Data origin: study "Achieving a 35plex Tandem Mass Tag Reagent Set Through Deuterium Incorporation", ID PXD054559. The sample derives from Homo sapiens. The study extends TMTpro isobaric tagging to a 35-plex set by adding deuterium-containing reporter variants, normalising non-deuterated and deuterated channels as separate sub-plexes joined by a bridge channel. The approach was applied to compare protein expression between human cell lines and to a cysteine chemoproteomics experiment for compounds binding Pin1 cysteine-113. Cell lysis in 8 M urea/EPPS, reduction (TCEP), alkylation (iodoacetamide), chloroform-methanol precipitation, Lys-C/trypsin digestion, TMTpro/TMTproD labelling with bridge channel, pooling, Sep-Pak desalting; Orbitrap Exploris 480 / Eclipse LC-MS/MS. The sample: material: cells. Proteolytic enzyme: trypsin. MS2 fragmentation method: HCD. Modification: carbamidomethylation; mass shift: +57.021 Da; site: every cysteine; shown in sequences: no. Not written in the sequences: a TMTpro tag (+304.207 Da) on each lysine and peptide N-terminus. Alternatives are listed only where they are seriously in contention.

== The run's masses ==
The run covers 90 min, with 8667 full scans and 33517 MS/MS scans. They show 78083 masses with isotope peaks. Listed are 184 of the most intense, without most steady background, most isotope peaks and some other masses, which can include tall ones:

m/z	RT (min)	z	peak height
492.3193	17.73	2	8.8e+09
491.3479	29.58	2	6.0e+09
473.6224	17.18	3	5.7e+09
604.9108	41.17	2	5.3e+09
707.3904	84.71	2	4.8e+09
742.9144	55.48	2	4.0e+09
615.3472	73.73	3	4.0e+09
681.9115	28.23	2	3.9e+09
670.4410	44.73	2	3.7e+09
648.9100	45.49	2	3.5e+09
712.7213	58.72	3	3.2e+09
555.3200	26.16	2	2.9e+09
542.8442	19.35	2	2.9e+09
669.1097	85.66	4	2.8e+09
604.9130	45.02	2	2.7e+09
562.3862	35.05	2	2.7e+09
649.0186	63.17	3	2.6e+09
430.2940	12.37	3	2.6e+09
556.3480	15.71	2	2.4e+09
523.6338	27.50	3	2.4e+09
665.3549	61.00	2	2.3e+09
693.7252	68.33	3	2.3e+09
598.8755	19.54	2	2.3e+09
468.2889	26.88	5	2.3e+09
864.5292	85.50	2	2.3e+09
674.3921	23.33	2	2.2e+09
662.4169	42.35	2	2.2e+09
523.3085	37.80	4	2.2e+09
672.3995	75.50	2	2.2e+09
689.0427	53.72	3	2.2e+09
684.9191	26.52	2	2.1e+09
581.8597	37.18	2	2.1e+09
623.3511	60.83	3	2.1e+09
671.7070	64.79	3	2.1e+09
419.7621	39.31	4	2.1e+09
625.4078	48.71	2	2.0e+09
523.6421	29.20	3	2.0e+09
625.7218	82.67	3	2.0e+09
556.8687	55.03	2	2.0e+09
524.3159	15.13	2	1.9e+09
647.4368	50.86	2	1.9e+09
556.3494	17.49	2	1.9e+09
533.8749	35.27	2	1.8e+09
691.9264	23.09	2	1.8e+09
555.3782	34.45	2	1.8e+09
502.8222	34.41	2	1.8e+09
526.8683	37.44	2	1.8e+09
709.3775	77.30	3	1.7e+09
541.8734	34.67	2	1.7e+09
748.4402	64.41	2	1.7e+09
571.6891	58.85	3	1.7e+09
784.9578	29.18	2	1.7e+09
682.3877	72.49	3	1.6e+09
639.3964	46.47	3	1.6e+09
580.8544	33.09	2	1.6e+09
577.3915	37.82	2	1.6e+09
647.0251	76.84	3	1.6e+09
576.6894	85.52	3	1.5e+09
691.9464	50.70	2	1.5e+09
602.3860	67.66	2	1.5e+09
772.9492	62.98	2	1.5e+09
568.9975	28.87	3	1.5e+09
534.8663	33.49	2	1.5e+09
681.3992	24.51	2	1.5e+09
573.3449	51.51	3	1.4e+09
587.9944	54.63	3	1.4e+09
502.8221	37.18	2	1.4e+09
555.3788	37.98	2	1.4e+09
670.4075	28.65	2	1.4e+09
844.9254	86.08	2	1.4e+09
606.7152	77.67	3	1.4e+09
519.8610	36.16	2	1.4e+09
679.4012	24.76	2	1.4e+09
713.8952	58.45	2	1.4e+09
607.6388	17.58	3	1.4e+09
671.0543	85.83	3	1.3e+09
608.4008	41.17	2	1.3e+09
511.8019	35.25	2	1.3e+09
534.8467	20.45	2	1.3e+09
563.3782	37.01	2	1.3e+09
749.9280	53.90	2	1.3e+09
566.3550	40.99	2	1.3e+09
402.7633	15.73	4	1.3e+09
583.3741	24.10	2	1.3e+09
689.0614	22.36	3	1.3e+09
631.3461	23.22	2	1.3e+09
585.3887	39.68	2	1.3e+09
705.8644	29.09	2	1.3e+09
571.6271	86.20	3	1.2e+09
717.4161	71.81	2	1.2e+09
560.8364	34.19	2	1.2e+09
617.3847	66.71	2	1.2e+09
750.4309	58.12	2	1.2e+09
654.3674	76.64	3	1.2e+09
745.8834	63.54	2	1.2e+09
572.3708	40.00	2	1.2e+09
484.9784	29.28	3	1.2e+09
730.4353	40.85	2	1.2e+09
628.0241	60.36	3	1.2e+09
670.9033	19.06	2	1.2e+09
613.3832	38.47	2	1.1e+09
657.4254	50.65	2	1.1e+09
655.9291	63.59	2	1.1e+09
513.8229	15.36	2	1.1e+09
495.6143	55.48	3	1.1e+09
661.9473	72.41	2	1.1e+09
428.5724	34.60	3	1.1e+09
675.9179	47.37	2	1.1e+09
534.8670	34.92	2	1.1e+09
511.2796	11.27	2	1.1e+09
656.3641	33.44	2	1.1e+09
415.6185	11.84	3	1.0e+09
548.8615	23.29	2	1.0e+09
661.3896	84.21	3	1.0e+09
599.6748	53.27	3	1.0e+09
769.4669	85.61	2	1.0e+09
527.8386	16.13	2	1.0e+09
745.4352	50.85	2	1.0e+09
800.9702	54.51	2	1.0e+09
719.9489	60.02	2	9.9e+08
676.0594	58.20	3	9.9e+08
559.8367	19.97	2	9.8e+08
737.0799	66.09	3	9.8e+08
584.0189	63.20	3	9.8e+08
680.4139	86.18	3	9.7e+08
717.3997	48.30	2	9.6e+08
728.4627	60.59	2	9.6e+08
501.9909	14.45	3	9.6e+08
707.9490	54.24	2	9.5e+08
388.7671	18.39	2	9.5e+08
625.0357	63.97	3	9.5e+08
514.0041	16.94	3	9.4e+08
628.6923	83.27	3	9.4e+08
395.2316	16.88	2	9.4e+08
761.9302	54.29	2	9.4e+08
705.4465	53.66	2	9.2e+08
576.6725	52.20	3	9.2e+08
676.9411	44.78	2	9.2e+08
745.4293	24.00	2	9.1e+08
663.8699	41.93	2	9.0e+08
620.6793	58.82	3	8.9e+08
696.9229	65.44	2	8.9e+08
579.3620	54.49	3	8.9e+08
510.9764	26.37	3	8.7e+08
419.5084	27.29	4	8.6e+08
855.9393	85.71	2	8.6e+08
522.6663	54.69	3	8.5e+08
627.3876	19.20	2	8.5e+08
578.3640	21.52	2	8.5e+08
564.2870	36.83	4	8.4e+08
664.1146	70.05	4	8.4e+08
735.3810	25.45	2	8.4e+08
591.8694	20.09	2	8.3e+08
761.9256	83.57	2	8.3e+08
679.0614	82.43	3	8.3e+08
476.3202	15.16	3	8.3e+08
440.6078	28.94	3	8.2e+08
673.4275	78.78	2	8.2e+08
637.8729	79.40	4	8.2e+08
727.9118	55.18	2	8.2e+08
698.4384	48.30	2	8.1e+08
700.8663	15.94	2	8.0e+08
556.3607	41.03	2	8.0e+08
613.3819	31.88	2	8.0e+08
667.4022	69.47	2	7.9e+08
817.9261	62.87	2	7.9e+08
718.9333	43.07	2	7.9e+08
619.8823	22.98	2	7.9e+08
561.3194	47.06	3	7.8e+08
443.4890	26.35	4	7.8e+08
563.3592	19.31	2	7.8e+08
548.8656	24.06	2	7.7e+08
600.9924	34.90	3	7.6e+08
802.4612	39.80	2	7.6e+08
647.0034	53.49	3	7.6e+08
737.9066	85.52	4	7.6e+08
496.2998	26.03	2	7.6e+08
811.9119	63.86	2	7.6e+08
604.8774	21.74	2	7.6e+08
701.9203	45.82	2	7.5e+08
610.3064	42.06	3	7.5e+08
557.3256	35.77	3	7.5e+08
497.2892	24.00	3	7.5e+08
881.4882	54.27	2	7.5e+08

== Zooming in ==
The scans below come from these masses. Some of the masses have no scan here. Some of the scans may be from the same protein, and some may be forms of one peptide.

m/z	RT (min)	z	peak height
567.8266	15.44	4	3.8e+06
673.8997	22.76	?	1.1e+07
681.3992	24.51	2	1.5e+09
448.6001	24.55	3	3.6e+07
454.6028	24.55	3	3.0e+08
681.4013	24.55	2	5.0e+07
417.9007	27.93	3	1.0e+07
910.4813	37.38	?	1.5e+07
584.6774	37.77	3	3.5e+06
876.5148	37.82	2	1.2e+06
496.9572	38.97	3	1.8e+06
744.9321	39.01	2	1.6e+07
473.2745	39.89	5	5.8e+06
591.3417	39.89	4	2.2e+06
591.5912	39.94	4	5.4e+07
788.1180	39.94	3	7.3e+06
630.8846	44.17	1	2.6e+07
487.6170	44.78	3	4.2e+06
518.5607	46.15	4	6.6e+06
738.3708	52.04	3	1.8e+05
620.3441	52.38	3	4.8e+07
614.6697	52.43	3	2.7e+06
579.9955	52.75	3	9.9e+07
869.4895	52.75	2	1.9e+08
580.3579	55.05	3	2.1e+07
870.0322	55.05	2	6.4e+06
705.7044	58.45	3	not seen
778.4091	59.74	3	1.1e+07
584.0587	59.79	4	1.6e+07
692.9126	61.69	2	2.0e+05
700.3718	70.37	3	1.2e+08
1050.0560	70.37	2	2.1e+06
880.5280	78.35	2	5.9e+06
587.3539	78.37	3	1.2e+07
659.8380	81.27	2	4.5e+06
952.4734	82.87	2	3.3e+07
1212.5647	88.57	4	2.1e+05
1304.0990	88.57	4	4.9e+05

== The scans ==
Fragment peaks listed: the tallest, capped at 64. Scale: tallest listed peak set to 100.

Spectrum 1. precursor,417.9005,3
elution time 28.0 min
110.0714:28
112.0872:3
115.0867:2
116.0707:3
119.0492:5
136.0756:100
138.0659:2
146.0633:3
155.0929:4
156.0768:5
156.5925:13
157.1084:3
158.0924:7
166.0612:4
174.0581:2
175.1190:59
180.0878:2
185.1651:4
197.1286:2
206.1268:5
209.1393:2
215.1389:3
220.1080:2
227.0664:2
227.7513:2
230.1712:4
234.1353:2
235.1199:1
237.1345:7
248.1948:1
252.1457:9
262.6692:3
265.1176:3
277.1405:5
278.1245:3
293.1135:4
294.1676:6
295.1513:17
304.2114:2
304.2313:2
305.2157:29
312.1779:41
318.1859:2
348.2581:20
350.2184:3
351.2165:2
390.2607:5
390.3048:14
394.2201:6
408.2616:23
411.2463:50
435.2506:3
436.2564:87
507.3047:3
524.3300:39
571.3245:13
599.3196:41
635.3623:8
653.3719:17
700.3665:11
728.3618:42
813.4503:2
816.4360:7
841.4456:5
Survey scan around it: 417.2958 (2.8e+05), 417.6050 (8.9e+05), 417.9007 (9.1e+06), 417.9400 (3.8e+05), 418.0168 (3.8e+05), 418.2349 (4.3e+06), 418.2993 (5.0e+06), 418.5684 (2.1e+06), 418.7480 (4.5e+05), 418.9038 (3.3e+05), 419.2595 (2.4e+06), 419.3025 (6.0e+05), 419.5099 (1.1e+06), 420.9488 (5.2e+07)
Sequence: MYELVHR
Confidence: 99%
Assignments: Imm-H at 110.0714 | Imm-R-NH3 at 112.0872 | Imm-Y at 136.0756 | y2++ at 156.5925 | y1-H2O+ at 157.1084 | y1-NH3+ at 158.0924 | y1+ at 175.1190 | y3++ at 206.1268 | int. VH-CO at 209.1393 | int. VH at 237.1345 | y4++ at 262.6692 | int. YE-CO at 265.1176 | int. YE at 293.1135 | y2-H2O+ at 294.1676 | y2-NH3+ at 295.1513 | cleaved tag at 305.2157 | y2+ at 312.1779 | y5-H2O++ at 318.1859 | int. LVH at 350.2184 | y3-NH3+ at 394.2201 | a1+ at 408.2616 | y3+ at 411.2463 | b1+ at 436.2564 | y4-NH3+ at 507.3047 | y4+ at 524.3300 | a2+ at 571.3245 | b2+ at 599.3196 | y5-H2O+ at 635.3623 | y5+ at 653.3719 | a3+ at 700.3665 | b3+ at 728.3618 | a4+ at 813.4503 | y6+ at 816.4360 | b4+ at 841.4456

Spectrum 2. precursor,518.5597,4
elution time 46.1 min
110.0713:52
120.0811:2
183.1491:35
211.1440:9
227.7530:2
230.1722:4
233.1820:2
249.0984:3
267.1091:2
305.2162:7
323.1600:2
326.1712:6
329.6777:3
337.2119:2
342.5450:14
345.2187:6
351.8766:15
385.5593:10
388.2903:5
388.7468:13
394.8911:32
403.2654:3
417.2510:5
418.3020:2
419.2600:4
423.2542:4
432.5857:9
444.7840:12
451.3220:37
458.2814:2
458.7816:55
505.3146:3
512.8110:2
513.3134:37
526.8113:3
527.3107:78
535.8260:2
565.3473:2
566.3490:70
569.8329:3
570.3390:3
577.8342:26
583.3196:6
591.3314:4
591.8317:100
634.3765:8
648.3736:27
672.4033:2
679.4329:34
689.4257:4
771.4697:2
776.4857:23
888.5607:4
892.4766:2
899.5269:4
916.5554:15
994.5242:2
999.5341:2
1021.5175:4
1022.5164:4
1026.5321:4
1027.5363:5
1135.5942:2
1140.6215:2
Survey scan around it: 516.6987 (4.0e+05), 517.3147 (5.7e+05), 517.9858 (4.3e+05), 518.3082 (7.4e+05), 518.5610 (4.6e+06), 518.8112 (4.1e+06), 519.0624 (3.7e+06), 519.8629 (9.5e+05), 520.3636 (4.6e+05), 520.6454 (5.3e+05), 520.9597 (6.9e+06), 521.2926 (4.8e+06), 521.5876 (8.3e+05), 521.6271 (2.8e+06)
Sequence: IRDVQHELPLDK
Confidence: 99%
Assignments: Imm-H at 110.0713 | int. LP-CO at 183.1491 | int. LP at 211.1440 | int. HE-H2O at 249.0984 | int. HE at 267.1091 | cleaved tag at 305.2162 | int. PLD at 326.1712 | b3++ at 345.2187 | b6+++ at 351.8766 | y4++ at 388.7468 | b7+++ at 394.8911 | b1+ at 418.3020 | b8+++ at 432.5857 | y1+ at 451.3220 | b5++ at 458.7816 | b6++ at 527.3107 | y2+ at 566.3490 | b7-NH3++ at 583.3196 | b7++ at 591.8317 | b8++ at 648.3736 | b3-NH3+ at 672.4033 | y3+ at 679.4329 | b3+ at 689.4257 | b4-NH3+ at 771.4697 | y4+ at 776.4857 | a5+ at 888.5607 | b5-NH3+ at 899.5269 | b5+ at 916.5554

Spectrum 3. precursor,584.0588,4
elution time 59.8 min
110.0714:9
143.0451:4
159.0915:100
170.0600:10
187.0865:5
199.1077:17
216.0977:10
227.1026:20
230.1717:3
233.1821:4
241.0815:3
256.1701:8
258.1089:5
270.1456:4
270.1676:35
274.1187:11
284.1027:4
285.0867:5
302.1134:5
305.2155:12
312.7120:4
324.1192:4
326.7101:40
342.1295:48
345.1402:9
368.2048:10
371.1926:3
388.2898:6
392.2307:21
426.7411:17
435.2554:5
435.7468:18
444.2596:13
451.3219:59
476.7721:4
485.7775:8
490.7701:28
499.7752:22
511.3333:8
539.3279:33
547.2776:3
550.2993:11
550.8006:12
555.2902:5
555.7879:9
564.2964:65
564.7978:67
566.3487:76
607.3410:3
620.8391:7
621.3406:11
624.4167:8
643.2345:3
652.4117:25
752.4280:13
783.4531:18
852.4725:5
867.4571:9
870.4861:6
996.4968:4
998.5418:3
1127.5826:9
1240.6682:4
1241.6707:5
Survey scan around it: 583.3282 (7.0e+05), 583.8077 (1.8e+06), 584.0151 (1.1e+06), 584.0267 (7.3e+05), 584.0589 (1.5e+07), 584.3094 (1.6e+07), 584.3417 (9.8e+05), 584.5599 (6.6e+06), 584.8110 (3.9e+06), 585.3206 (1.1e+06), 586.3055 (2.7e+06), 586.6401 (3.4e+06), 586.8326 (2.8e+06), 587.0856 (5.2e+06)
Sequence: PHLMSQELPEDWDK
Confidence: 99%
Assignments: Imm-H at 110.0714 | Imm-W at 159.0915 | int. PE-CO at 199.1077 | int. SQ at 216.0977 | int. PE at 227.1026 | int. QE at 258.1089 | b2++ at 270.1676 | int. DW-CO at 274.1187 | int. DW at 302.1134 | cleaved tag at 305.2155 | int. PED-H2O at 324.1192 | b3++ at 326.7101 | int. PED at 342.1295 | int. SQE at 345.1402 | y3-NH3++ at 368.2048 | int. QEL at 371.1926 | b4++ at 392.2307 | b5-H2O++ at 426.7411 | b5++ at 435.7468 | y1+ at 451.3219 | b6-H2O++ at 490.7701 | b6++ at 499.7752 | a2+ at 511.3333 | b2+ at 539.3279 | y6++ at 547.2776 | b7-H2O++ at 555.2902 | b7-NH3++ at 555.7879 | b7++ at 564.2964 | b7++ isotope at 564.7978 | y2+ at 566.3487 | b8++ at 620.8391 | b8++ isotope at 621.3406 | a3+ at 624.4167 | int. PEDWD at 643.2345 | b3+ at 652.4117 | y3+ at 752.4280 | b4+ at 783.4531 | b5-H2O+ at 852.4725 | y4+ at 867.4571 | b5+ at 870.4861 | y5+ at 996.4968 | b6+ at 998.5418 | b7+ at 1127.5826 | b8+ at 1240.6682 | b8+ isotope at 1241.6707

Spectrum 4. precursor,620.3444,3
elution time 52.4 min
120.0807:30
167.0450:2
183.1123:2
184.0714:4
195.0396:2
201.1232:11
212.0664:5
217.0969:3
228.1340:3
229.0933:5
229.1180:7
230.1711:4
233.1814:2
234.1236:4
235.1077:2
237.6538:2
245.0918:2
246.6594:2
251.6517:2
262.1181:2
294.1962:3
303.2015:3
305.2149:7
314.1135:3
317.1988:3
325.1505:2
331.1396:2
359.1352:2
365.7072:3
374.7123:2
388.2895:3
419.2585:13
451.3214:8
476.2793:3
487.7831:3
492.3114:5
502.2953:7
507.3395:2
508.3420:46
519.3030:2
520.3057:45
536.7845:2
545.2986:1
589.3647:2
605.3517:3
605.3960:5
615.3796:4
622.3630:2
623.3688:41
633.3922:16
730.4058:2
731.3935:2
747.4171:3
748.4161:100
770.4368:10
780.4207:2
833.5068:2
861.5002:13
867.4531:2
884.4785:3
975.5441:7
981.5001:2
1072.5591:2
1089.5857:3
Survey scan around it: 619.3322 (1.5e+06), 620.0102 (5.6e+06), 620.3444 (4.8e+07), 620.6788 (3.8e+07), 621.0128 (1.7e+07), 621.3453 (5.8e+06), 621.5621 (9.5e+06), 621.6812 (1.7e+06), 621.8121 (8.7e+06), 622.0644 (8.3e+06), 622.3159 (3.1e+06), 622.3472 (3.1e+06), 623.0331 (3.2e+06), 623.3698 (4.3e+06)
Sequence: NTIDINNFDGK
Confidence: 99%
Assignments: Imm-F at 120.0807 | int. ID-CO at 201.1232 | int. IN at 228.1340 | int. NN at 229.0933 | int. ID at 229.1180 | int. NF-CO at 234.1236 | int. NF at 262.1181 | cleaved tag at 305.2149 | b1+ at 419.2585 | y1+ at 451.3214 | a2+ at 492.3114 | b2-H2O+ at 502.2953 | y2+ at 508.3420 | b2+ at 520.3057 | a3+ at 605.3960 | b3-H2O+ at 615.3796 | y3+ at 623.3688 | b3+ at 633.3922 | b4-H2O+ at 730.4058 | b4-NH3+ at 731.3935 | b4+ at 748.4161 | y4+ at 770.4368 | a5+ at 833.5068 | b5+ at 861.5002 | y5-NH3+ at 867.4531 | y5+ at 884.4785 | b6+ at 975.5441 | y6-NH3+ at 981.5001 | b7-NH3+ at 1072.5591 | b7+ at 1089.5857

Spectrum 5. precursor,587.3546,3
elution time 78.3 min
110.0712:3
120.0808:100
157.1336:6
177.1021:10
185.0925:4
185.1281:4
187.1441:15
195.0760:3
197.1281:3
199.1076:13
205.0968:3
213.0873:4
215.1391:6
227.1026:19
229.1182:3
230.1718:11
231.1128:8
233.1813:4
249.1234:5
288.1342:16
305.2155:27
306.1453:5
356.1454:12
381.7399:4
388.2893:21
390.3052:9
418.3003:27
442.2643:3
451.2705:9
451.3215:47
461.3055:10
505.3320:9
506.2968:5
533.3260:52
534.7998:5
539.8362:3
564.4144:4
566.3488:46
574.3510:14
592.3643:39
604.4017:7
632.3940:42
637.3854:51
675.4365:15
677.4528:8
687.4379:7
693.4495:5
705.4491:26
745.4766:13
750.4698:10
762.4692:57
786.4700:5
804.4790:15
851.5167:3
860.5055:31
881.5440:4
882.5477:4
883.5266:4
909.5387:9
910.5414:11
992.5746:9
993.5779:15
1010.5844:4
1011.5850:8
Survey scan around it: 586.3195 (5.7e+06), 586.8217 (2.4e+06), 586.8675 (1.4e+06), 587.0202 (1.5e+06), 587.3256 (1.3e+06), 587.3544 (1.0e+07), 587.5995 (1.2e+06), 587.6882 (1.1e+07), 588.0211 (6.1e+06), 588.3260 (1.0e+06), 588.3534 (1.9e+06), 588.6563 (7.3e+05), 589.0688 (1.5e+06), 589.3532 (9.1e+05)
Sequence: ISSIGFTLADK
Confidence: 99%
Assignments: Imm-F at 120.0808 | int. LA-CO at 157.1336 | int. GF-CO at 177.1021 | int. LA at 185.1281 | int. TL-CO at 187.1441 | int. TL-H2O at 197.1281 | int. GF at 205.0968 | int. TL at 215.1391 | int. FT-H2O at 231.1128 | int. FT at 249.1234 | int. GFT-H2O at 288.1342 | cleaved tag at 305.2155 | int. GFT at 306.1453 | a1+ at 390.3052 | b1+ at 418.3003 | y1+ at 451.3215 | b2+ at 505.3320 | y2+ at 566.3488 | b3-H2O+ at 574.3510 | b3+ at 592.3643 | y3+ at 637.3854 | a4+ at 677.4528 | b4-H2O+ at 687.4379 | b4+ at 705.4491 | y4+ at 750.4698 | b5+ at 762.4692 | y5+ at 851.5167 | a6+ at 881.5440 | a6+ isotope at 882.5477 | b6+ at 909.5387 | b7-H2O+ at 992.5746 | b7+ at 1010.5844

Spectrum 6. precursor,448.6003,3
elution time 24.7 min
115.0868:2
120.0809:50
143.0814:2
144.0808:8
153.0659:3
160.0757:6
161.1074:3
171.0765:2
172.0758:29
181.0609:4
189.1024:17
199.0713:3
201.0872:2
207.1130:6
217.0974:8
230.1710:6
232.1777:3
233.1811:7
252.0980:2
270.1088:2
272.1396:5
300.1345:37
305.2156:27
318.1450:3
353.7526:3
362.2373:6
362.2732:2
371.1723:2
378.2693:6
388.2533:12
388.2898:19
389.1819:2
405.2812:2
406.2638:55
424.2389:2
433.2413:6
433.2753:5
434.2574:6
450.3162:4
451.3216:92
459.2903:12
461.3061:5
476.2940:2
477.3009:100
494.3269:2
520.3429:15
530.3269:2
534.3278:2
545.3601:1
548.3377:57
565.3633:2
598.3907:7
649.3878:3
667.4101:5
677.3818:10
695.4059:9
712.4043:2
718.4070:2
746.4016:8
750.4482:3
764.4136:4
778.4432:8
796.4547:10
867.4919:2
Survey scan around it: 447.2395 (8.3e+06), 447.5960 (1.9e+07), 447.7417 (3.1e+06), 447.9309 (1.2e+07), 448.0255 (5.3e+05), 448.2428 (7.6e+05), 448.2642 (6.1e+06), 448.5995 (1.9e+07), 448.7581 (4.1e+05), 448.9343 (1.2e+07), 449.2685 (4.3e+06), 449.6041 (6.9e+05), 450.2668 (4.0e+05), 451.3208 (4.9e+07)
Sequence: TAAES[Dehydrated]FK
Confidence: 90%
Assignments: int. AA-CO at 115.0868 | Imm-F at 120.0809 | int. AA at 143.0814 | int. ES[Dehydrated]-CO at 171.0765 | int. ES[Dehydrated]-H2O at 181.0609 | int. S[Dehydrated]F-CO at 189.1024 | int. ES[Dehydrated] at 199.0713 | int. AE at 201.0872 | int. S[Dehydrated]F at 217.0974 | int. AES[Dehydrated]-H2O at 252.0980 | int. AES[Dehydrated] at 270.1088 | cleaved tag at 305.2156 | a1+ at 378.2693 | b1+ at 406.2638 | y1+ at 451.3216 | b2-H2O+ at 459.2903 | b2+ at 477.3009 | a3+ at 520.3429 | b3-H2O+ at 530.3269 | b3+ at 548.3377 | y2+ at 598.3907 | a4+ at 649.3878 | y3+ at 667.4101 | b4+ at 677.3818 | a5+ at 718.4070 | b5+ at 746.4016 | y4-H2O+ at 778.4432 | y4+ at 796.4547 | y5+ at 867.4919

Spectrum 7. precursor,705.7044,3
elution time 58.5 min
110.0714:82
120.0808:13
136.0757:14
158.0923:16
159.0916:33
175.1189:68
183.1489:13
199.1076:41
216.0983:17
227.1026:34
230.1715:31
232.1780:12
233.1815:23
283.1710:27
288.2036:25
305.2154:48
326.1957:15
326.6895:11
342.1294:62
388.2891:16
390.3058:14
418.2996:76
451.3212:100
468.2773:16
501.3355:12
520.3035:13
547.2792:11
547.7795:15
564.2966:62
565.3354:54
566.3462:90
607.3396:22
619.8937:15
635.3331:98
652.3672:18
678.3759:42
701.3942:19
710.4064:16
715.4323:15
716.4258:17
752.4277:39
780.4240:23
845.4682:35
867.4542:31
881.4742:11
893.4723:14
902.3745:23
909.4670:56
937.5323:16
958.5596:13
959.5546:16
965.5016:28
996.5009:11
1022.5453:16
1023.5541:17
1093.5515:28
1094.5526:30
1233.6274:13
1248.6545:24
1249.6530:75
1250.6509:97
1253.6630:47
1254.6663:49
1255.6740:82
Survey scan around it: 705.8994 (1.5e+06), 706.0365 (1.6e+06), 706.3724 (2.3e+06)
Against scan 3, the neutral mass is about 218.11 Da lighter. Recurring here: scan 3's y1+, y2+, y3+, y4+, y5+ and y6++. Shifted by that mass: scan 3's b4+ to 565.3354 (b2+ here), b5+ to 652.3672 (b3+ here), b6+ to 780.4240 (b4+ here), b7+ to 909.4670 (b5+ here), b8+ to 1022.5453 (b6+ here).
Sequence: LM[Oxidation]SQELPEDWDK
Confidence: 99%
Assignments: Imm-W at 159.0916 | cleaved tag at 305.2154 | int. PED at 342.1294 | a1+ at 390.3058 | b1+ at 418.2996 | y1+ at 451.3212 | b2-CH4SO+ at 501.3355 | y6++ at 547.2792 | y6++ isotope at 547.7795 | b2+ at 565.3354 | y2+ at 566.3462 | b3+ at 652.3672 | b4-CH4SO+ at 716.4258 | y3+ at 752.4277 | b4+ at 780.4240 | b5-CH4SO+ at 845.4682 | y4+ at 867.4542 | a5+ at 881.4742 | b5+ at 909.4670 | b6-CH4SO+ at 958.5596 | y5+ at 996.5009 | b6+ at 1022.5453 | b6+ isotope at 1023.5541 | y6+ at 1093.5515 | y6+ isotope at 1094.5526 | b8+ at 1248.6545

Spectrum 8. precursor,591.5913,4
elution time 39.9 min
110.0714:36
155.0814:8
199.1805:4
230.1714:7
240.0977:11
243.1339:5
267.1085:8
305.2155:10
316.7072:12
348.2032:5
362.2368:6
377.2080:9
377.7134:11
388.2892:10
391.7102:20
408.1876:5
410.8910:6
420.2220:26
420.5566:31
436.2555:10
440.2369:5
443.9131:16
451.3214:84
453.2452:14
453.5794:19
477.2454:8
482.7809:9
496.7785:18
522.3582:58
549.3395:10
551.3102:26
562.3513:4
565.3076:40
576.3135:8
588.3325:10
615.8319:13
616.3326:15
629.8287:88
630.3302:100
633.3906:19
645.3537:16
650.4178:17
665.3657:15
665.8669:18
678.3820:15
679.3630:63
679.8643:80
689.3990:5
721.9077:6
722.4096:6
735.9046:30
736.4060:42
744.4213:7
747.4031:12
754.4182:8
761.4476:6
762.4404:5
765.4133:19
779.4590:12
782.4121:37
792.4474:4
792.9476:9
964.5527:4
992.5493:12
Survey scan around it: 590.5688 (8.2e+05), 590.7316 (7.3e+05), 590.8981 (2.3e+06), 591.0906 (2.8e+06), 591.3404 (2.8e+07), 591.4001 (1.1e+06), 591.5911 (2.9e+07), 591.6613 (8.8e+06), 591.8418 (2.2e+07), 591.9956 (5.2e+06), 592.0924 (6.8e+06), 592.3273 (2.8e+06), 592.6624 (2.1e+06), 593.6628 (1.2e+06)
Sequence: GPEGHPLHEVLLEQAK selected as M+1
Confidence: 99%
Assignments: Imm-H at 110.0714 | int. LE at 243.1339 | int. HE at 267.1085 | cleaved tag at 305.2155 | int. HPL at 348.2032 | b1+ at 362.2368 | b8+++ at 377.2080 | b5++ at 391.7102 | b9+++ at 420.2220 | b9+++ isotope at 420.5566 | b6++ at 440.2369 | y1+ at 451.3214 | b10+++ at 453.2452 | b10+++ isotope at 453.5794 | int. PLHE at 477.2454 | b7++ at 496.7785 | y2+ at 522.3582 | b8++ at 565.3076 | int. PLHEV at 576.3135 | b3+ at 588.3325 | b9++ at 629.8287 | b9++ isotope at 630.3302 | y3-NH3+ at 633.3906 | b4+ at 645.3537 | y3+ at 650.4178 | b10++ at 679.3630 | b10++ isotope at 679.8643 | int. PLHEVL at 689.3990 | b11++ at 735.9046 | b11++ isotope at 736.4060 | a5+ at 754.4182 | y4-H2O+ at 761.4476 | y4+ at 779.4590 | b5+ at 782.4121 | b12++ at 792.4474 | b12++ isotope at 792.9476 | a7+ at 964.5527 | b7+ at 992.5493

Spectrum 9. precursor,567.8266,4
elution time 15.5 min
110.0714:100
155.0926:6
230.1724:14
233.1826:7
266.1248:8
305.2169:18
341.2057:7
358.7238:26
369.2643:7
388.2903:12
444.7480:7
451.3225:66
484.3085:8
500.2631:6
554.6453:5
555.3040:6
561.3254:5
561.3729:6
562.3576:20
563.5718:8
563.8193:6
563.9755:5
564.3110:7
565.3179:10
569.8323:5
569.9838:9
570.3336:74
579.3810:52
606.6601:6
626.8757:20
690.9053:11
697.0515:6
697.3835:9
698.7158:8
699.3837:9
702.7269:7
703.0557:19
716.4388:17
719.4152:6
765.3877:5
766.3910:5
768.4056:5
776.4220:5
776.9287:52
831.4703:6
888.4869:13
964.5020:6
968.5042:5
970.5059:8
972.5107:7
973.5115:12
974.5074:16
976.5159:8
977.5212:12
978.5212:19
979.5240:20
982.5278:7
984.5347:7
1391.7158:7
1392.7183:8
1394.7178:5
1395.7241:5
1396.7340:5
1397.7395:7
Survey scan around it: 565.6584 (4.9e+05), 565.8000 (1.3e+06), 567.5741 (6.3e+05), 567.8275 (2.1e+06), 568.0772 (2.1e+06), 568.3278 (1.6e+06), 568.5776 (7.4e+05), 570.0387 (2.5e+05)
Sequence: KTEGDLQGDHQK
Confidence: 99%
Assignments: Imm-H at 110.0714 | int. HQ at 266.1248 | cleaved tag at 305.2169 | y3++ at 358.7238 | b1++ at 369.2643 | y5++ at 444.7480 | y1+ at 451.3225 | b3++ at 484.3085 | y6-NH3++ at 500.2631 | b5-H2O++ at 561.3254 | y2-H2O+ at 561.3729 | y2-NH3+ at 562.3576 | precursor-NH3++++ at 563.5718 | precursor-NH3++++ isotope at 563.8193 | b10+++ at 563.9755 | b10+++ isotope at 564.3110 | y7++ at 565.3179 | b5++ at 570.3336 | y2+ at 579.3810 | b11+++ at 606.6601 | b6++ at 626.8757 | b7++ at 690.9053 | y3+ at 716.4388 | b8++ at 719.4152 | y11++ at 766.3910 | b9++ at 776.9287 | y4+ at 831.4703 | y5+ at 888.4869

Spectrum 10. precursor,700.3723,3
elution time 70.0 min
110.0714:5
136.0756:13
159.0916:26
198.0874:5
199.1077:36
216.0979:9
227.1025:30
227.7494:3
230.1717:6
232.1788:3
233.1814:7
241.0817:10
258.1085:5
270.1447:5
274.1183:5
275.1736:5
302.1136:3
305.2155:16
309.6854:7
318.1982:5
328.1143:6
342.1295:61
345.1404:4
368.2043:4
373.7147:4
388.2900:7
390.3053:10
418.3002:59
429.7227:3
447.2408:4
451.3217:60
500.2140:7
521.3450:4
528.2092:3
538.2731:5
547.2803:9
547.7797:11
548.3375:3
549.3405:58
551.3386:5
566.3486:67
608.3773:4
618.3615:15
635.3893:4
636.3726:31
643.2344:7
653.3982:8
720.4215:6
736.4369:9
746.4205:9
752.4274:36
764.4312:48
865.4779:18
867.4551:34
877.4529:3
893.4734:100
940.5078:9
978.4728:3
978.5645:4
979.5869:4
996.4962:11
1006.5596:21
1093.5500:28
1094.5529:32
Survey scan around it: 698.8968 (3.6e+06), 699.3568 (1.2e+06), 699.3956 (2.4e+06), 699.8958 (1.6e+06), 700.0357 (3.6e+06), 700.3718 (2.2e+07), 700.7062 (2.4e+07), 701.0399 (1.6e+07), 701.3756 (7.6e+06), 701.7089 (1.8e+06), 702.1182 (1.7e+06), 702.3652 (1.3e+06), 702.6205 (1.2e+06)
Against scan 7, this peptide measures about 16.00 Da lighter. The peaks in common include that scan's b1+, y1+, y2+, y3+, y4+, y5+, y6+ and y6++. Shifted by that mass: scan 7's b2+ to 549.3405, b3+ to 636.3726, b4+ to 764.4312, b5+ to 893.4734, b6+ to 1006.5596.
Sequence: LMSQELPEDWDK
Confidence: 99%
Assignments: Imm-W at 159.0916 | int. SQ-H2O at 198.0874 | int. PE-CO at 199.1077 | int. SQ at 216.0979 | int. PE at 227.1025 | int. QE at 258.1085 | int. DW-CO at 274.1183 | int. DW at 302.1136 | cleaved tag at 305.2155 | int. PED at 342.1295 | int. SQE at 345.1404 | y3-NH3++ at 368.2043 | a1+ at 390.3053 | b1+ at 418.3002 | y1+ at 451.3217 | a2+ at 521.3450 | int. PEDW at 528.2092 | y6-H2O++ at 538.2731 | y6++ at 547.2803 | y6++ isotope at 547.7797 | y2-H2O+ at 548.3375 | b2+ at 549.3405 | y2+ at 566.3486 | a3+ at 608.3773 | b3-H2O+ at 618.3615 | b3+ at 636.3726 | int. PEDWD at 643.2344 | a4+ at 736.4369 | b4-H2O+ at 746.4205 | y3+ at 752.4274 | b4+ at 764.4312 | a5+ at 865.4779 | y4+ at 867.4551 | b5+ at 893.4734 | a6+ at 978.5645 | y5+ at 996.4962 | b6+ at 1006.5596 | y6+ at 1093.5500 | y6+ isotope at 1094.5529

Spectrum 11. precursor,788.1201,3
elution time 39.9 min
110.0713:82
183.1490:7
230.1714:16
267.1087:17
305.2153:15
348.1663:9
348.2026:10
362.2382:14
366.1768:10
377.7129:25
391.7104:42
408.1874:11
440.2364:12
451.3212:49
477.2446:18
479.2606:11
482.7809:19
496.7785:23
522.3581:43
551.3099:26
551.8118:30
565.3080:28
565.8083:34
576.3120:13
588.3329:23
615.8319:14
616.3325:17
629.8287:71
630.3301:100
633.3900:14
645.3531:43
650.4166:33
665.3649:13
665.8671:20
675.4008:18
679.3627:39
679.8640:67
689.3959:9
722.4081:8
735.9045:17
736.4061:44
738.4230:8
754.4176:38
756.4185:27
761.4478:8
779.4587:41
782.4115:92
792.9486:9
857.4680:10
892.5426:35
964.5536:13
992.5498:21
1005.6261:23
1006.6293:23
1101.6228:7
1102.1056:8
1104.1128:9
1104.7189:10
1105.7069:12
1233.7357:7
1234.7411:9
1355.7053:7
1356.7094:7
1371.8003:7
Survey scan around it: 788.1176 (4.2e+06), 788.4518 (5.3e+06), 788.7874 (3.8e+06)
Sequence: GPEGHPLHEVLLEQAK
Confidence: 99%
Assignments: Imm-H at 110.0713 | int. HE at 267.1087 | cleaved tag at 305.2153 | int. HEV-H2O at 348.1663 | int. HPL at 348.2026 | b1+ at 362.2382 | int. HEV at 366.1768 | b5++ at 391.7104 | b6++ at 440.2364 | y1+ at 451.3212 | int. PLHE at 477.2446 | int. LHEV at 479.2606 | b7++ at 496.7785 | y2+ at 522.3581 | b8++ at 565.3080 | b8++ isotope at 565.8083 | int. PLHEV at 576.3120 | b3+ at 588.3329 | b9++ at 629.8287 | b9++ isotope at 630.3301 | y3-NH3+ at 633.3900 | b4+ at 645.3531 | y3+ at 650.4166 | b10++ at 679.3627 | int. PLHEVL at 689.3959 | b11++ at 735.9045 | a5+ at 754.4176 | y4-H2O+ at 761.4478 | y4+ at 779.4587 | b5+ at 782.4115 | y5+ at 892.5426 | a7+ at 964.5536 | b7+ at 992.5498 | y6+ at 1005.6261 | y6+ isotope at 1006.6293 | y8+ at 1233.7357 | y8+ isotope at 1234.7411

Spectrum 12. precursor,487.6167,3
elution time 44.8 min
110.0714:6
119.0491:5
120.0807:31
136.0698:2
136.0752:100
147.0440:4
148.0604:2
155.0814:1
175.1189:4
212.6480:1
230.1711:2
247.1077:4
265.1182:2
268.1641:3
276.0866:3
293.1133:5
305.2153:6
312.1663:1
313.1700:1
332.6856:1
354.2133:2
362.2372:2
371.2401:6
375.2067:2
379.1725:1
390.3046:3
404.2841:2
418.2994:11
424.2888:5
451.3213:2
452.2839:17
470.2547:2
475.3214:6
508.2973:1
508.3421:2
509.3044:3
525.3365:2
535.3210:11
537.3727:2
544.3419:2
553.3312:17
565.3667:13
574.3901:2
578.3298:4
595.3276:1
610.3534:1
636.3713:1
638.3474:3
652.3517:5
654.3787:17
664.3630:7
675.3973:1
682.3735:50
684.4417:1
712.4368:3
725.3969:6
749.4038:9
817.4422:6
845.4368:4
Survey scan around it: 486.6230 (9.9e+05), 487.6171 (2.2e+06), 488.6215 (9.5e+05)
Sequence: IFFPGSHPVR
Confidence: 99%
Assignments: Imm-H at 110.0714 | Imm-F at 120.0807 | y1+ at 175.1189 | cleaved tag at 305.2153 | y3-NH3+ at 354.2133 | y3+ at 371.2401 | y7++ at 375.2067 | int. PGSH at 379.1725 | a1+ at 390.3046 | b1+ at 418.2994 | y4+ at 508.2973 | a2+ at 537.3727 | b2+ at 565.3667 | y5+ at 595.3276 | y6+ at 652.3517 | a3+ at 684.4417 | b3+ at 712.4368 | y7+ at 749.4038

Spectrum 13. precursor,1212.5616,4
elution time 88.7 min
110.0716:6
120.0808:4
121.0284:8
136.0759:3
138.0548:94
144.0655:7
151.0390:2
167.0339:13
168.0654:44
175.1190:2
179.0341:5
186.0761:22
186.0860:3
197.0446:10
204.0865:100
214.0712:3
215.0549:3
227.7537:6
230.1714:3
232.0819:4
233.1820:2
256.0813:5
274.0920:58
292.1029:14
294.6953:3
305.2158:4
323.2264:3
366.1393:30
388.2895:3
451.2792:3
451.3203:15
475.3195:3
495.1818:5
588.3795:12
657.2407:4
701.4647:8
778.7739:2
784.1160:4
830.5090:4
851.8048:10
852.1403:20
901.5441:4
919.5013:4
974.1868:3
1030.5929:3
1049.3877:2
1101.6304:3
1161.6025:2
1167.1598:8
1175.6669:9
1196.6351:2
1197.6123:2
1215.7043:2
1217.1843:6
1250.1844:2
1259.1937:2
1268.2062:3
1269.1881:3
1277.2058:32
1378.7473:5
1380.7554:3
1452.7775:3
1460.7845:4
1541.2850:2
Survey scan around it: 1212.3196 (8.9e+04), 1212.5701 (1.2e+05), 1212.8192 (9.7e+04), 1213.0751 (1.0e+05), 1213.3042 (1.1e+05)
Sequence: GLGFN[Glycan:HexNAc4Hex5NeuAc3]LTELAEAEIHK selected as M+1
Confidence: 90%
Assignments: Imm-H at 110.0716 | Imm-F at 120.0808 | oxonium HexNAc fragment at 138.0548 | oxonium HexNAc fragment at 144.0655 | oxonium HexNAc-2H2O at 168.0654 | oxonium HexNAc-H2O at 186.0761 | oxonium HexNAc at 204.0865 | oxonium NeuAc-H2O at 274.0920 | oxonium NeuAc at 292.1029 | y2++ at 294.6953 | cleaved tag at 305.2158 | oxonium HexHexNAc at 366.1393 | y5++ at 451.2792 | y1+ at 451.3203 | b2+ at 475.3195 | y2+ at 588.3795 | oxonium HexHexNAcNeuAc at 657.2407 | y3+ at 701.4647 | Y0+++ at 784.1160 | y4+ at 830.5090 | Y1+++ at 851.8048 | Y1+++ isotope at 852.1403 | y5+ at 901.5441 | Y2+++ at 919.5013 | y6+ at 1030.5929 | y7+ at 1101.6304 | Y0++ at 1175.6669 | Y1++ at 1277.2058 | Y2++ at 1378.7473

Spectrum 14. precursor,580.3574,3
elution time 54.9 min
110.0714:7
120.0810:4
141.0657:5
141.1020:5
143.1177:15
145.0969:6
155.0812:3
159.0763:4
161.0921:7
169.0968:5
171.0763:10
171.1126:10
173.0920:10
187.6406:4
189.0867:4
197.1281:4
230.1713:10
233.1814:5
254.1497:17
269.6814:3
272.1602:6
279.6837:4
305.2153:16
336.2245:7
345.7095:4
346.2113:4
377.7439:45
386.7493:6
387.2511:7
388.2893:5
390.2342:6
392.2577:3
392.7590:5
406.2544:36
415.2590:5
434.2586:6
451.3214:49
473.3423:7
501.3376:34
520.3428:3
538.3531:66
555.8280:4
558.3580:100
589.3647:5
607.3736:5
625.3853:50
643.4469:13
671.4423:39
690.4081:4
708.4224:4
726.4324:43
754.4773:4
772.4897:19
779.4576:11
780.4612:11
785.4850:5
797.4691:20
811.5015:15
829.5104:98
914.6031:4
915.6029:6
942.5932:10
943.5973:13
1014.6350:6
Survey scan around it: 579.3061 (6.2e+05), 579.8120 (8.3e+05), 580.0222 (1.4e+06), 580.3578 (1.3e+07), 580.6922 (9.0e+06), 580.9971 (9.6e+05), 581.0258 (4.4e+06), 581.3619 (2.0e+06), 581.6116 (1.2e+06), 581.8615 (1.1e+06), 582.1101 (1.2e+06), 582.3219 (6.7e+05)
Sequence: PVGLTGLATSSK
Confidence: 99%
Assignments: int. TG-H2O at 141.0657 | int. GL-CO at 143.1177 | int. AT-CO at 145.0969 | int. AT-H2O at 155.0812 | int. TG at 159.0763 | int. TS-CO at 161.0921 | int. TS-H2O at 171.0763 | int. GL at 171.1126 | int. AT at 173.0920 | int. TS at 189.0867 | int. GLT-H2O at 254.1497 | y2++ at 269.6814 | int. GLT at 272.1602 | cleaved tag at 305.2153 | y5-H2O++ at 390.2342 | y1+ at 451.3214 | a2+ at 473.3423 | b2+ at 501.3376 | y2-H2O+ at 520.3428 | y2+ at 538.3531 | b3+ at 558.3580 | y3-H2O+ at 607.3736 | y3+ at 625.3853 | a4+ at 643.4469 | b4+ at 671.4423 | y4-H2O+ at 708.4224 | y4+ at 726.4324 | b5-H2O+ at 754.4773 | b5+ at 772.4897 | y5-H2O+ at 779.4576 | y5+ at 797.4691 | b6-H2O+ at 811.5015 | b6+ at 829.5104 | a7+ at 914.6031 | b7+ at 942.5932

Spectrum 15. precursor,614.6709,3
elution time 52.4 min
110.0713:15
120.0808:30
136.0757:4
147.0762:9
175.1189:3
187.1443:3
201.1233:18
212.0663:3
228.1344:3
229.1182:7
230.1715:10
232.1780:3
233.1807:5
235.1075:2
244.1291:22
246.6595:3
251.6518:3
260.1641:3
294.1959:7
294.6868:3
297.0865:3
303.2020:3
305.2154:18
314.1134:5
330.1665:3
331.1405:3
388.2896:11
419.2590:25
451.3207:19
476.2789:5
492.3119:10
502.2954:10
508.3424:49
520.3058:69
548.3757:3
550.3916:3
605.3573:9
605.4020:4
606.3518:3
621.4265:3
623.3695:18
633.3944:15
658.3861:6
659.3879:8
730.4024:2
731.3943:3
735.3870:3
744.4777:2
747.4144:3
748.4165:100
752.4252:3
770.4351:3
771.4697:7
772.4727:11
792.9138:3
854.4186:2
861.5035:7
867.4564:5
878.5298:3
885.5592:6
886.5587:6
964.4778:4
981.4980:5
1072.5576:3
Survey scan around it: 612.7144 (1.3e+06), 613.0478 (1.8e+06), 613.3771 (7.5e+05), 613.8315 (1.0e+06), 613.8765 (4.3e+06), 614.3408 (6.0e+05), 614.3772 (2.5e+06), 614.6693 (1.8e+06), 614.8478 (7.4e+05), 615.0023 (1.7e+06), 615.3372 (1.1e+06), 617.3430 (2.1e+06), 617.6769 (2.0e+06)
Relative to scan 4, this peptide measures about 17.02 Da lighter. Recurring here: scan 4's b2+, b3+, b4+, b5+, y1+, y2+, y3+ and y4+. Moved by the same mass: that scan's b7+ to 1072.5576, y5+ to 867.4564.
Sequence: NTIDINN[Ammonia-loss]FDGK
Confidence: 55%
Close rivals: NTIDIN[Ammonia-loss]NFDGK - 20%
Assignments for the first candidate: Imm-F at 120.0808 | int. ID-CO at 201.1233 | int. NN[Ammonia-loss] at 212.0663 | int. IN at 228.1344 | int. ID at 229.1182 | cleaved tag at 305.2154 | int. TID at 330.1665 | b1+ at 419.2590 | y1+ at 451.3207 | a2+ at 492.3119 | b2-H2O+ at 502.2954 | y2+ at 508.3424 | b2+ at 520.3058 | y3-H2O+ at 605.3573 | a3+ at 605.4020 | y3+ at 623.3695 | b3+ at 633.3944 | b4-H2O+ at 730.4024 | b4-NH3+ at 731.3943 | b4+ at 748.4165 | y4-H2O+ at 752.4252 | y4+ at 770.4351 | b5+ at 861.5035 | y5+ at 867.4564 | y6-NH3+ at 964.4778 | y6+ at 981.4980 | b7+ at 1072.5576

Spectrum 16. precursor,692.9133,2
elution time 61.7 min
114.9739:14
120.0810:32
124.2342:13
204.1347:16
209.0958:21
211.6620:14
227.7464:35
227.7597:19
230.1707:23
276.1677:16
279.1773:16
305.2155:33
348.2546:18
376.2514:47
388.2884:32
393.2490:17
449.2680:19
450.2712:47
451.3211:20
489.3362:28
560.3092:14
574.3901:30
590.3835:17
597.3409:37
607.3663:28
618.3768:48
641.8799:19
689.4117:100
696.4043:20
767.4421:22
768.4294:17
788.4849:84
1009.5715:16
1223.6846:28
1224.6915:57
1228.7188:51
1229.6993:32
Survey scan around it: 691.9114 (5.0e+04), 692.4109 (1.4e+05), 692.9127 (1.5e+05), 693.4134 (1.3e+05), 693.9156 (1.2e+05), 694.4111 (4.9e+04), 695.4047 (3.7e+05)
Sequence: no confident match

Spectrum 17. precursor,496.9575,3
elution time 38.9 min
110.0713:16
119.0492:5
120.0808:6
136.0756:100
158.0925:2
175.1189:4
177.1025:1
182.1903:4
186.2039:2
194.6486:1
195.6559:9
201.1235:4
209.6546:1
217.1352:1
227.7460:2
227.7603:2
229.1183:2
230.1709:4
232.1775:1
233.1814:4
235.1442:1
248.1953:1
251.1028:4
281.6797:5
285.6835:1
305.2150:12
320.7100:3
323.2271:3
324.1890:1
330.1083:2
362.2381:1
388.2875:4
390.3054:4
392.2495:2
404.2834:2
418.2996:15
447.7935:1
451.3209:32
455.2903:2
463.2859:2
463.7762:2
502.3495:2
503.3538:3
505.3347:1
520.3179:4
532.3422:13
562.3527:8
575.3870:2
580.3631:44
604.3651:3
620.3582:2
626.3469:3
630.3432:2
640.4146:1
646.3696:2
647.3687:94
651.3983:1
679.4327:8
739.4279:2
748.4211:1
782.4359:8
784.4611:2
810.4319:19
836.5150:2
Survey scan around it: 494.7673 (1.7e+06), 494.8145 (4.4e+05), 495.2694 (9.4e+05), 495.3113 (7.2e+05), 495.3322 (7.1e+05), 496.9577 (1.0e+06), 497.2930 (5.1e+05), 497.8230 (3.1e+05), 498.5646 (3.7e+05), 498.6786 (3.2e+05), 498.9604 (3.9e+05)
Sequence: INDYVEK
Confidence: 98%
Assignments: Imm-Y at 136.0756 | int. VE-CO at 201.1235 | int. VE at 229.1183 | y2-H2O++ at 281.6797 | cleaved tag at 305.2150 | a1+ at 390.3054 | b1+ at 418.2996 | y1+ at 451.3209 | b2+ at 532.3422 | y2-H2O+ at 562.3527 | y2+ at 580.3631 | b3-NH3+ at 630.3432 | b3+ at 647.3687 | y3+ at 679.4327 | a4+ at 782.4359 | b4+ at 810.4319

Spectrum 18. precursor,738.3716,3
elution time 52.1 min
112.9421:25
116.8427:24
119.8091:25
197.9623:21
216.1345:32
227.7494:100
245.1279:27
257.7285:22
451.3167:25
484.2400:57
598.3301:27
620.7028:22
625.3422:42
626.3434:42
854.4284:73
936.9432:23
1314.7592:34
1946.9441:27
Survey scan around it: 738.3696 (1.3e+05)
Sequence: unidentified

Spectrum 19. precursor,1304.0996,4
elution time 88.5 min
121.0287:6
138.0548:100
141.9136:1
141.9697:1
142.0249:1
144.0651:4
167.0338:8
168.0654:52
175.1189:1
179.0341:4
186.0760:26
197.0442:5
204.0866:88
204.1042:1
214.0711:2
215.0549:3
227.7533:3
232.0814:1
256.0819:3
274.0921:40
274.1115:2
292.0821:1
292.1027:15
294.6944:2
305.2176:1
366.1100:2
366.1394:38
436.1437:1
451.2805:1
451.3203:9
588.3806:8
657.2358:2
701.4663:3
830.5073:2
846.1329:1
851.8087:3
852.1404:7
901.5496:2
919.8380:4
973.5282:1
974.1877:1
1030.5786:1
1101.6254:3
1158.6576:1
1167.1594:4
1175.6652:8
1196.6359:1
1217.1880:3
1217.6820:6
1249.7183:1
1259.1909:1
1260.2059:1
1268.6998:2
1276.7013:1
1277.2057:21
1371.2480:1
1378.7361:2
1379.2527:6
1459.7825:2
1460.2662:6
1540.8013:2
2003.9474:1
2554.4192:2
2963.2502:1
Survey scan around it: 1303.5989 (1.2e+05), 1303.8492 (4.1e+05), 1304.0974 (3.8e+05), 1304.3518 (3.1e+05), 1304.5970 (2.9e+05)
Sequence: GLGFNLTELAEAEIHK, glycosylated (about 2862 Da of glycan, composition uncertain), taking the precursor as the M+1 isotope peak
Confidence: 90%
Assignments: oxonium HexNAc fragment at 138.0548 | oxonium HexNAc fragment at 144.0651 | oxonium HexNAc-2H2O at 168.0654 | oxonium HexNAc-H2O at 186.0760 | oxonium HexNAc at 204.0866 | oxonium NeuAc-H2O at 274.0921 | oxonium NeuAc at 292.1027 | y2++ at 294.6944 | cleaved tag at 305.2176 | oxonium HexHexNAc at 366.1394 | y5++ at 451.2805 | y1+ at 451.3203 | y2+ at 588.3806 | oxonium HexHexNAcNeuAc at 657.2358 | y3+ at 701.4663 | y4+ at 830.5073 | Y1+++ at 851.8087 | Y1+++ isotope at 852.1404 | y5+ at 901.5496 | Y3+++ at 973.5282 | y6+ at 1030.5786 | y7+ at 1101.6254 | Y0++ at 1175.6652 | b9+ at 1249.7183 | Y1++ at 1277.2057 | Y2++ at 1378.7361 | Y3++ at 1459.7825 | Y4++ at 1540.8013

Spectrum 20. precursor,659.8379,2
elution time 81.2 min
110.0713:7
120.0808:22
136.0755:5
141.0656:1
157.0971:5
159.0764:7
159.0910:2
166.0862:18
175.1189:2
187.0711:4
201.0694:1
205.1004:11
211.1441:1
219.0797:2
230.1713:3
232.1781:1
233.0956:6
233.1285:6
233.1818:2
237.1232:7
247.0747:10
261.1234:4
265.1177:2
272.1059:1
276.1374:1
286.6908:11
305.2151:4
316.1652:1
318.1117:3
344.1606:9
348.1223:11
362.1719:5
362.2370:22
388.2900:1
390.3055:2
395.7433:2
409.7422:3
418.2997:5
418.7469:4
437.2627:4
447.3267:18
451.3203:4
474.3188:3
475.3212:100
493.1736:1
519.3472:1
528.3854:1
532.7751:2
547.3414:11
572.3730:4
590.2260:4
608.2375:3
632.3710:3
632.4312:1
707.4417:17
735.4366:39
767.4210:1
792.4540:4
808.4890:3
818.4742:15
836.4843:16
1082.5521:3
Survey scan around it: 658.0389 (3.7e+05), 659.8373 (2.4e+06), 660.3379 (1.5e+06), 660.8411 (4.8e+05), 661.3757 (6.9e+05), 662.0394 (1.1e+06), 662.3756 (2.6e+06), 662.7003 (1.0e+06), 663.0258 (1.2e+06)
Sequence: GLPYTMDAF
Confidence: 99%
Assignments: Imm-F at 120.0808 | Imm-Y at 136.0755 | int. DA-CO at 159.0764 | y1+ at 166.0862 | int. DA at 187.0711 | int. TM-CO at 205.1004 | int. LP at 211.1441 | int. MD-CO at 219.0797 | int. TM at 233.0956 | int. PY-CO at 233.1285 | y2+ at 237.1232 | int. MD at 247.0747 | int. PY at 261.1234 | int. YT at 265.1177 | cleaved tag at 305.2151 | int. MDA at 318.1117 | int. PYT-H2O at 344.1606 | int. TMD at 348.1223 | int. PYT at 362.1719 | b1+ at 362.2370 | a2+ at 447.3267 | b2+ at 475.3212 | b3+ at 572.3730 | int. PYTMD at 608.2375 | a4+ at 707.4417 | b4+ at 735.4366 | a5+ at 808.4890 | b5-H2O+ at 818.4742 | b5+ at 836.4843 | b7+ at 1082.5521

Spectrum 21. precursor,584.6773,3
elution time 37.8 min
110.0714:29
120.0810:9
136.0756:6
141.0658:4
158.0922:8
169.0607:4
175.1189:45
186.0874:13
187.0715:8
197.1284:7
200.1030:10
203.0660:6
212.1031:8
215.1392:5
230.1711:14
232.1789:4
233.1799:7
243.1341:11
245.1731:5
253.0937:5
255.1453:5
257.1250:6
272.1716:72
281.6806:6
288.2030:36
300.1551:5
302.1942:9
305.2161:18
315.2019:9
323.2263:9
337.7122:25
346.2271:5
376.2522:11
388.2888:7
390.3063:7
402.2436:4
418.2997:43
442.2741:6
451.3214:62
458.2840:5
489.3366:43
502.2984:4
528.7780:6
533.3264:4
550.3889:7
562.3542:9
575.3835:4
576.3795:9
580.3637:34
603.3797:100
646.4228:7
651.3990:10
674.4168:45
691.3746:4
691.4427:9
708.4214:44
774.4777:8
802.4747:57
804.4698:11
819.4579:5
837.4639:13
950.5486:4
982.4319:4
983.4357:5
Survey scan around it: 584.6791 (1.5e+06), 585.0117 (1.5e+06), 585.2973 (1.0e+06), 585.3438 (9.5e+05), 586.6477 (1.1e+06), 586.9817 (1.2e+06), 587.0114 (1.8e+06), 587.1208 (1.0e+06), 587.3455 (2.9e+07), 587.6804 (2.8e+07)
Sequence: LANAQLEGAEK
Confidence: 99%
Assignments: int. AN-CO at 158.0922 | int. EG-H2O at 169.0607 | int. AN at 186.0874 | int. EG at 187.0715 | int. AQ at 200.1030 | int. LE-CO at 215.1392 | int. LE at 243.1341 | int. ANA at 257.1250 | y2-H2O++ at 281.6806 | int. LEG at 300.1551 | cleaved tag at 305.2161 | a1+ at 390.3063 | b1+ at 418.2997 | y1+ at 451.3214 | b2+ at 489.3366 | y2-H2O+ at 562.3542 | a3+ at 575.3835 | y2+ at 580.3637 | b3+ at 603.3797 | a4+ at 646.4228 | y3+ at 651.3990 | b4+ at 674.4168 | y4+ at 708.4214 | a5+ at 774.4777 | b5+ at 802.4747 | y5-H2O+ at 819.4579 | y5+ at 837.4639 | y6+ at 950.5486

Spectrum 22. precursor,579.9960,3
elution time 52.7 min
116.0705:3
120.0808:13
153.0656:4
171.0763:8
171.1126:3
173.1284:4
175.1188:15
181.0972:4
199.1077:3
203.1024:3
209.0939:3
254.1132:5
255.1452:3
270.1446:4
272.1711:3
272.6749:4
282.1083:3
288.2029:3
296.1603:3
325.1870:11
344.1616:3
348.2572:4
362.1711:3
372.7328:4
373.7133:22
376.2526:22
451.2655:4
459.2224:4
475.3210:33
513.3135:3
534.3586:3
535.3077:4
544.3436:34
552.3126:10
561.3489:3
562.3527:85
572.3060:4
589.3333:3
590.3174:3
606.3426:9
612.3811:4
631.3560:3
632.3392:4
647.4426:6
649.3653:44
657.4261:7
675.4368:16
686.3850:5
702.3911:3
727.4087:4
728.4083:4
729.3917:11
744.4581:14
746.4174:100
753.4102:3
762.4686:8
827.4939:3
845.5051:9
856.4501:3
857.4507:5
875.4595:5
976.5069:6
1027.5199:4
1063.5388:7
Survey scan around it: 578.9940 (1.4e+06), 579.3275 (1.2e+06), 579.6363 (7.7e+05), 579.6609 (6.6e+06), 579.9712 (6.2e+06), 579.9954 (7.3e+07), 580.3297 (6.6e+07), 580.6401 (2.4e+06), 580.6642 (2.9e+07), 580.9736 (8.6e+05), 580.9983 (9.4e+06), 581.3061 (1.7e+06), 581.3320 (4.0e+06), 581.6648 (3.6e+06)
Sequence: AVSISTEPPTYLR
Confidence: 99%
Assignments: int. PT-CO at 171.1126 | y1+ at 175.1188 | int. PT-H2O at 181.0972 | int. PT at 199.1077 | y2+ at 288.2029 | int. PPT at 296.1603 | y5++ at 325.1870 | int. PTY-H2O at 344.1616 | a1+ at 348.2572 | int. PTY at 362.1711 | y6++ at 373.7133 | b1+ at 376.2526 | y3+ at 451.2655 | int. PPTY at 459.2224 | b2+ at 475.3210 | a3+ at 534.3586 | b3-H2O+ at 544.3436 | y4+ at 552.3126 | b3+ at 562.3527 | int. PPTYL at 572.3060 | y5-H2O+ at 631.3560 | y11++ at 632.3392 | a4+ at 647.4426 | y5+ at 649.3653 | b4-H2O+ at 657.4261 | b4+ at 675.4368 | y6-H2O+ at 728.4083 | y6-NH3+ at 729.3917 | b5-H2O+ at 744.4581 | y6+ at 746.4174 | b5+ at 762.4686 | b6-H2O+ at 845.5051 | y7-H2O+ at 857.4507 | y7+ at 875.4595 | y8+ at 976.5069 | y9+ at 1063.5388

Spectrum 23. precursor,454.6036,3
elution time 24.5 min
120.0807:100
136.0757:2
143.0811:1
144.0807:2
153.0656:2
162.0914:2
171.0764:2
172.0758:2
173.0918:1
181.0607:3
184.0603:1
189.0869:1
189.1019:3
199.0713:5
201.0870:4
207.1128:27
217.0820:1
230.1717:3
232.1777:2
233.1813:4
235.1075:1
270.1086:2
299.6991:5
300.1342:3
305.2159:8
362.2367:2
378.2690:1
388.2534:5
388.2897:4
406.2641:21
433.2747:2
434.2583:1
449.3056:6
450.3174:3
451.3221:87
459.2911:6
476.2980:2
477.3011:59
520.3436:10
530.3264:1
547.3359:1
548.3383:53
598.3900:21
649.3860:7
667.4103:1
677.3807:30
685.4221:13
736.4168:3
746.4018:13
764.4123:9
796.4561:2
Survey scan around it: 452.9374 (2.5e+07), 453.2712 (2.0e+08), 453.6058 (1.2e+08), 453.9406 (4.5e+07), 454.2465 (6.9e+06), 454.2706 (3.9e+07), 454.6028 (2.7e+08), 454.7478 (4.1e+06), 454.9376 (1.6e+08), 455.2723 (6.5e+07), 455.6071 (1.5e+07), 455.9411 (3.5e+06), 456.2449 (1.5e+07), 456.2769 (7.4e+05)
Against scan 6, the neutral mass is about 18.01 Da heavier. The peaks in common include that scan's b1+, b2+, b3+, b4+, y1+ and y2+. Shifted by that mass: that scan's b5+ to 764.4123, y3+ to 685.4221.
Sequence: TAAESFK
Confidence: 99%
Assignments: Imm-F at 120.0807 | int. AA at 143.0811 | int. AE-CO at 173.0918 | int. ES-CO at 189.0869 | int. ES-H2O at 199.0713 | int. AE at 201.0870 | int. SF-CO at 207.1128 | int. ES at 217.0820 | int. SF at 235.1075 | y2++ at 299.6991 | cleaved tag at 305.2159 | a1+ at 378.2690 | b1+ at 406.2641 | a2+ at 449.3056 | y1+ at 451.3221 | b2-H2O+ at 459.2911 | b2+ at 477.3011 | a3+ at 520.3436 | b3-H2O+ at 530.3264 | b3+ at 548.3383 | y2+ at 598.3900 | a4+ at 649.3860 | y3-H2O+ at 667.4103 | b4+ at 677.3807 | y3+ at 685.4221 | a5+ at 736.4168 | b5-H2O+ at 746.4018 | b5+ at 764.4123 | y4-H2O+ at 796.4561

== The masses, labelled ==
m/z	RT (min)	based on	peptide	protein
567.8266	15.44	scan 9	KTEGDLQGDHQK	NDUFAF1
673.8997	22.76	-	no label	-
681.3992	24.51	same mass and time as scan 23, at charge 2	TAAESFK	P4HB
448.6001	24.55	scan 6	TAAES[Dehydrated]FK	P4HB
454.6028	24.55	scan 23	TAAESFK	P4HB
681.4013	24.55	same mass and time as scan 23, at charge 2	TAAESFK	P4HB
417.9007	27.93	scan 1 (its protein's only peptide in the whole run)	MYELVHR	GLE1 (rests on one peptide)
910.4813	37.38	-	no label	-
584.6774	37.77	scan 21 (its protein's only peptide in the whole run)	LANAQLEGAEK	CCDC88C (rests on one peptide)
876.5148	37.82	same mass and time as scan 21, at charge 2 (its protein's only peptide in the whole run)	LANAQLEGAEK	CCDC88C (rests on one peptide)
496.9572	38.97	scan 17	INDYVEK	SERPINA1 of Bos taurus, a contaminant
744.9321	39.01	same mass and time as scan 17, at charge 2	INDYVEK	SERPINA1 of Bos taurus, a contaminant
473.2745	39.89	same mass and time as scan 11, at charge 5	GPEGHPLHEVLLEQAK	NDUFAF1
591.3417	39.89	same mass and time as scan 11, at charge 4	GPEGHPLHEVLLEQAK	NDUFAF1
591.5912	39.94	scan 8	GPEGHPLHEVLLEQAK selected as M+1	NDUFAF1
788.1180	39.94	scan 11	GPEGHPLHEVLLEQAK	NDUFAF1
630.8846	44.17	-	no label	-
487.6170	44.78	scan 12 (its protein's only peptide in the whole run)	IFFPGSHPVR	SMYD3 (rests on one peptide)
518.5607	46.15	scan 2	IRDVQHELPLDK	NDUFAF1
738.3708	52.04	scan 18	no label	-
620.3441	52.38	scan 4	NTIDINNFDGK	BTAF1
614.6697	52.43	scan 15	NTIDINN[Ammonia-loss]FDGK (uncertain)	BTAF1, if the peptide is right
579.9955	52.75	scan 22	AVSISTEPPTYLR	SMARCB1
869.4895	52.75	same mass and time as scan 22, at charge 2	AVSISTEPPTYLR	SMARCB1
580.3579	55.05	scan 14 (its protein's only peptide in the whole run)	PVGLTGLATSSK	INTS12 (rests on one peptide)
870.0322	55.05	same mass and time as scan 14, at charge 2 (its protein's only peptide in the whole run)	PVGLTGLATSSK	INTS12 (rests on one peptide)
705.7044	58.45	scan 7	LM[Oxidation]SQELPEDWDK	P4HB
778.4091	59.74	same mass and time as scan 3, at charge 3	PHLMSQELPEDWDK	P4HB
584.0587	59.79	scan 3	PHLMSQELPEDWDK	P4HB
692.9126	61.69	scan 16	no label	-
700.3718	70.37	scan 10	LMSQELPEDWDK	P4HB
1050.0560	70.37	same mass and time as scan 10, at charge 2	LMSQELPEDWDK	P4HB
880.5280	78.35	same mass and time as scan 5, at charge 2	ISSIGFTLADK	NDUFAF1
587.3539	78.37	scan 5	ISSIGFTLADK	NDUFAF1
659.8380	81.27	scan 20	GLPYTMDAF	MSI2
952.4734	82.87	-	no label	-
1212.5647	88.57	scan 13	GLGFN[Glycan:HexNAc4Hex5NeuAc3]LTELAEAEIHK selected as M+1	SERPINA1 of Bos taurus, a contaminant
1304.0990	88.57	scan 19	GLGFNLTELAEAEIHK with an N-glycan of about 2862 Da, composition not settled, taking the precursor as the M+1 isotope peak	SERPINA1 of Bos taurus, a contaminant

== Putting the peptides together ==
- Scans 2, 5, 8, 9 and 11: 4 peptides of Complex I intermediate-associated protein 30, mitochondrial (NDUFAF1, Q9Y375). These scans cover residues 54-65, 107-122 and 267-289 of its 327 residues.
- Scans 3, 6, 7, 10 and 23: 3 peptides of Protein disulfide-isomerase (P4HB, P07237). These scans cover residues 277-283 and 353-366 of its 508 residues.
- Scans 13, 17 and 19: 2 peptides of Alpha-1-antiproteinase (SERPINA1, P34955, Bos taurus), a common contaminant. These scans cover residues 101-116 and 179-185 of its 416 residues.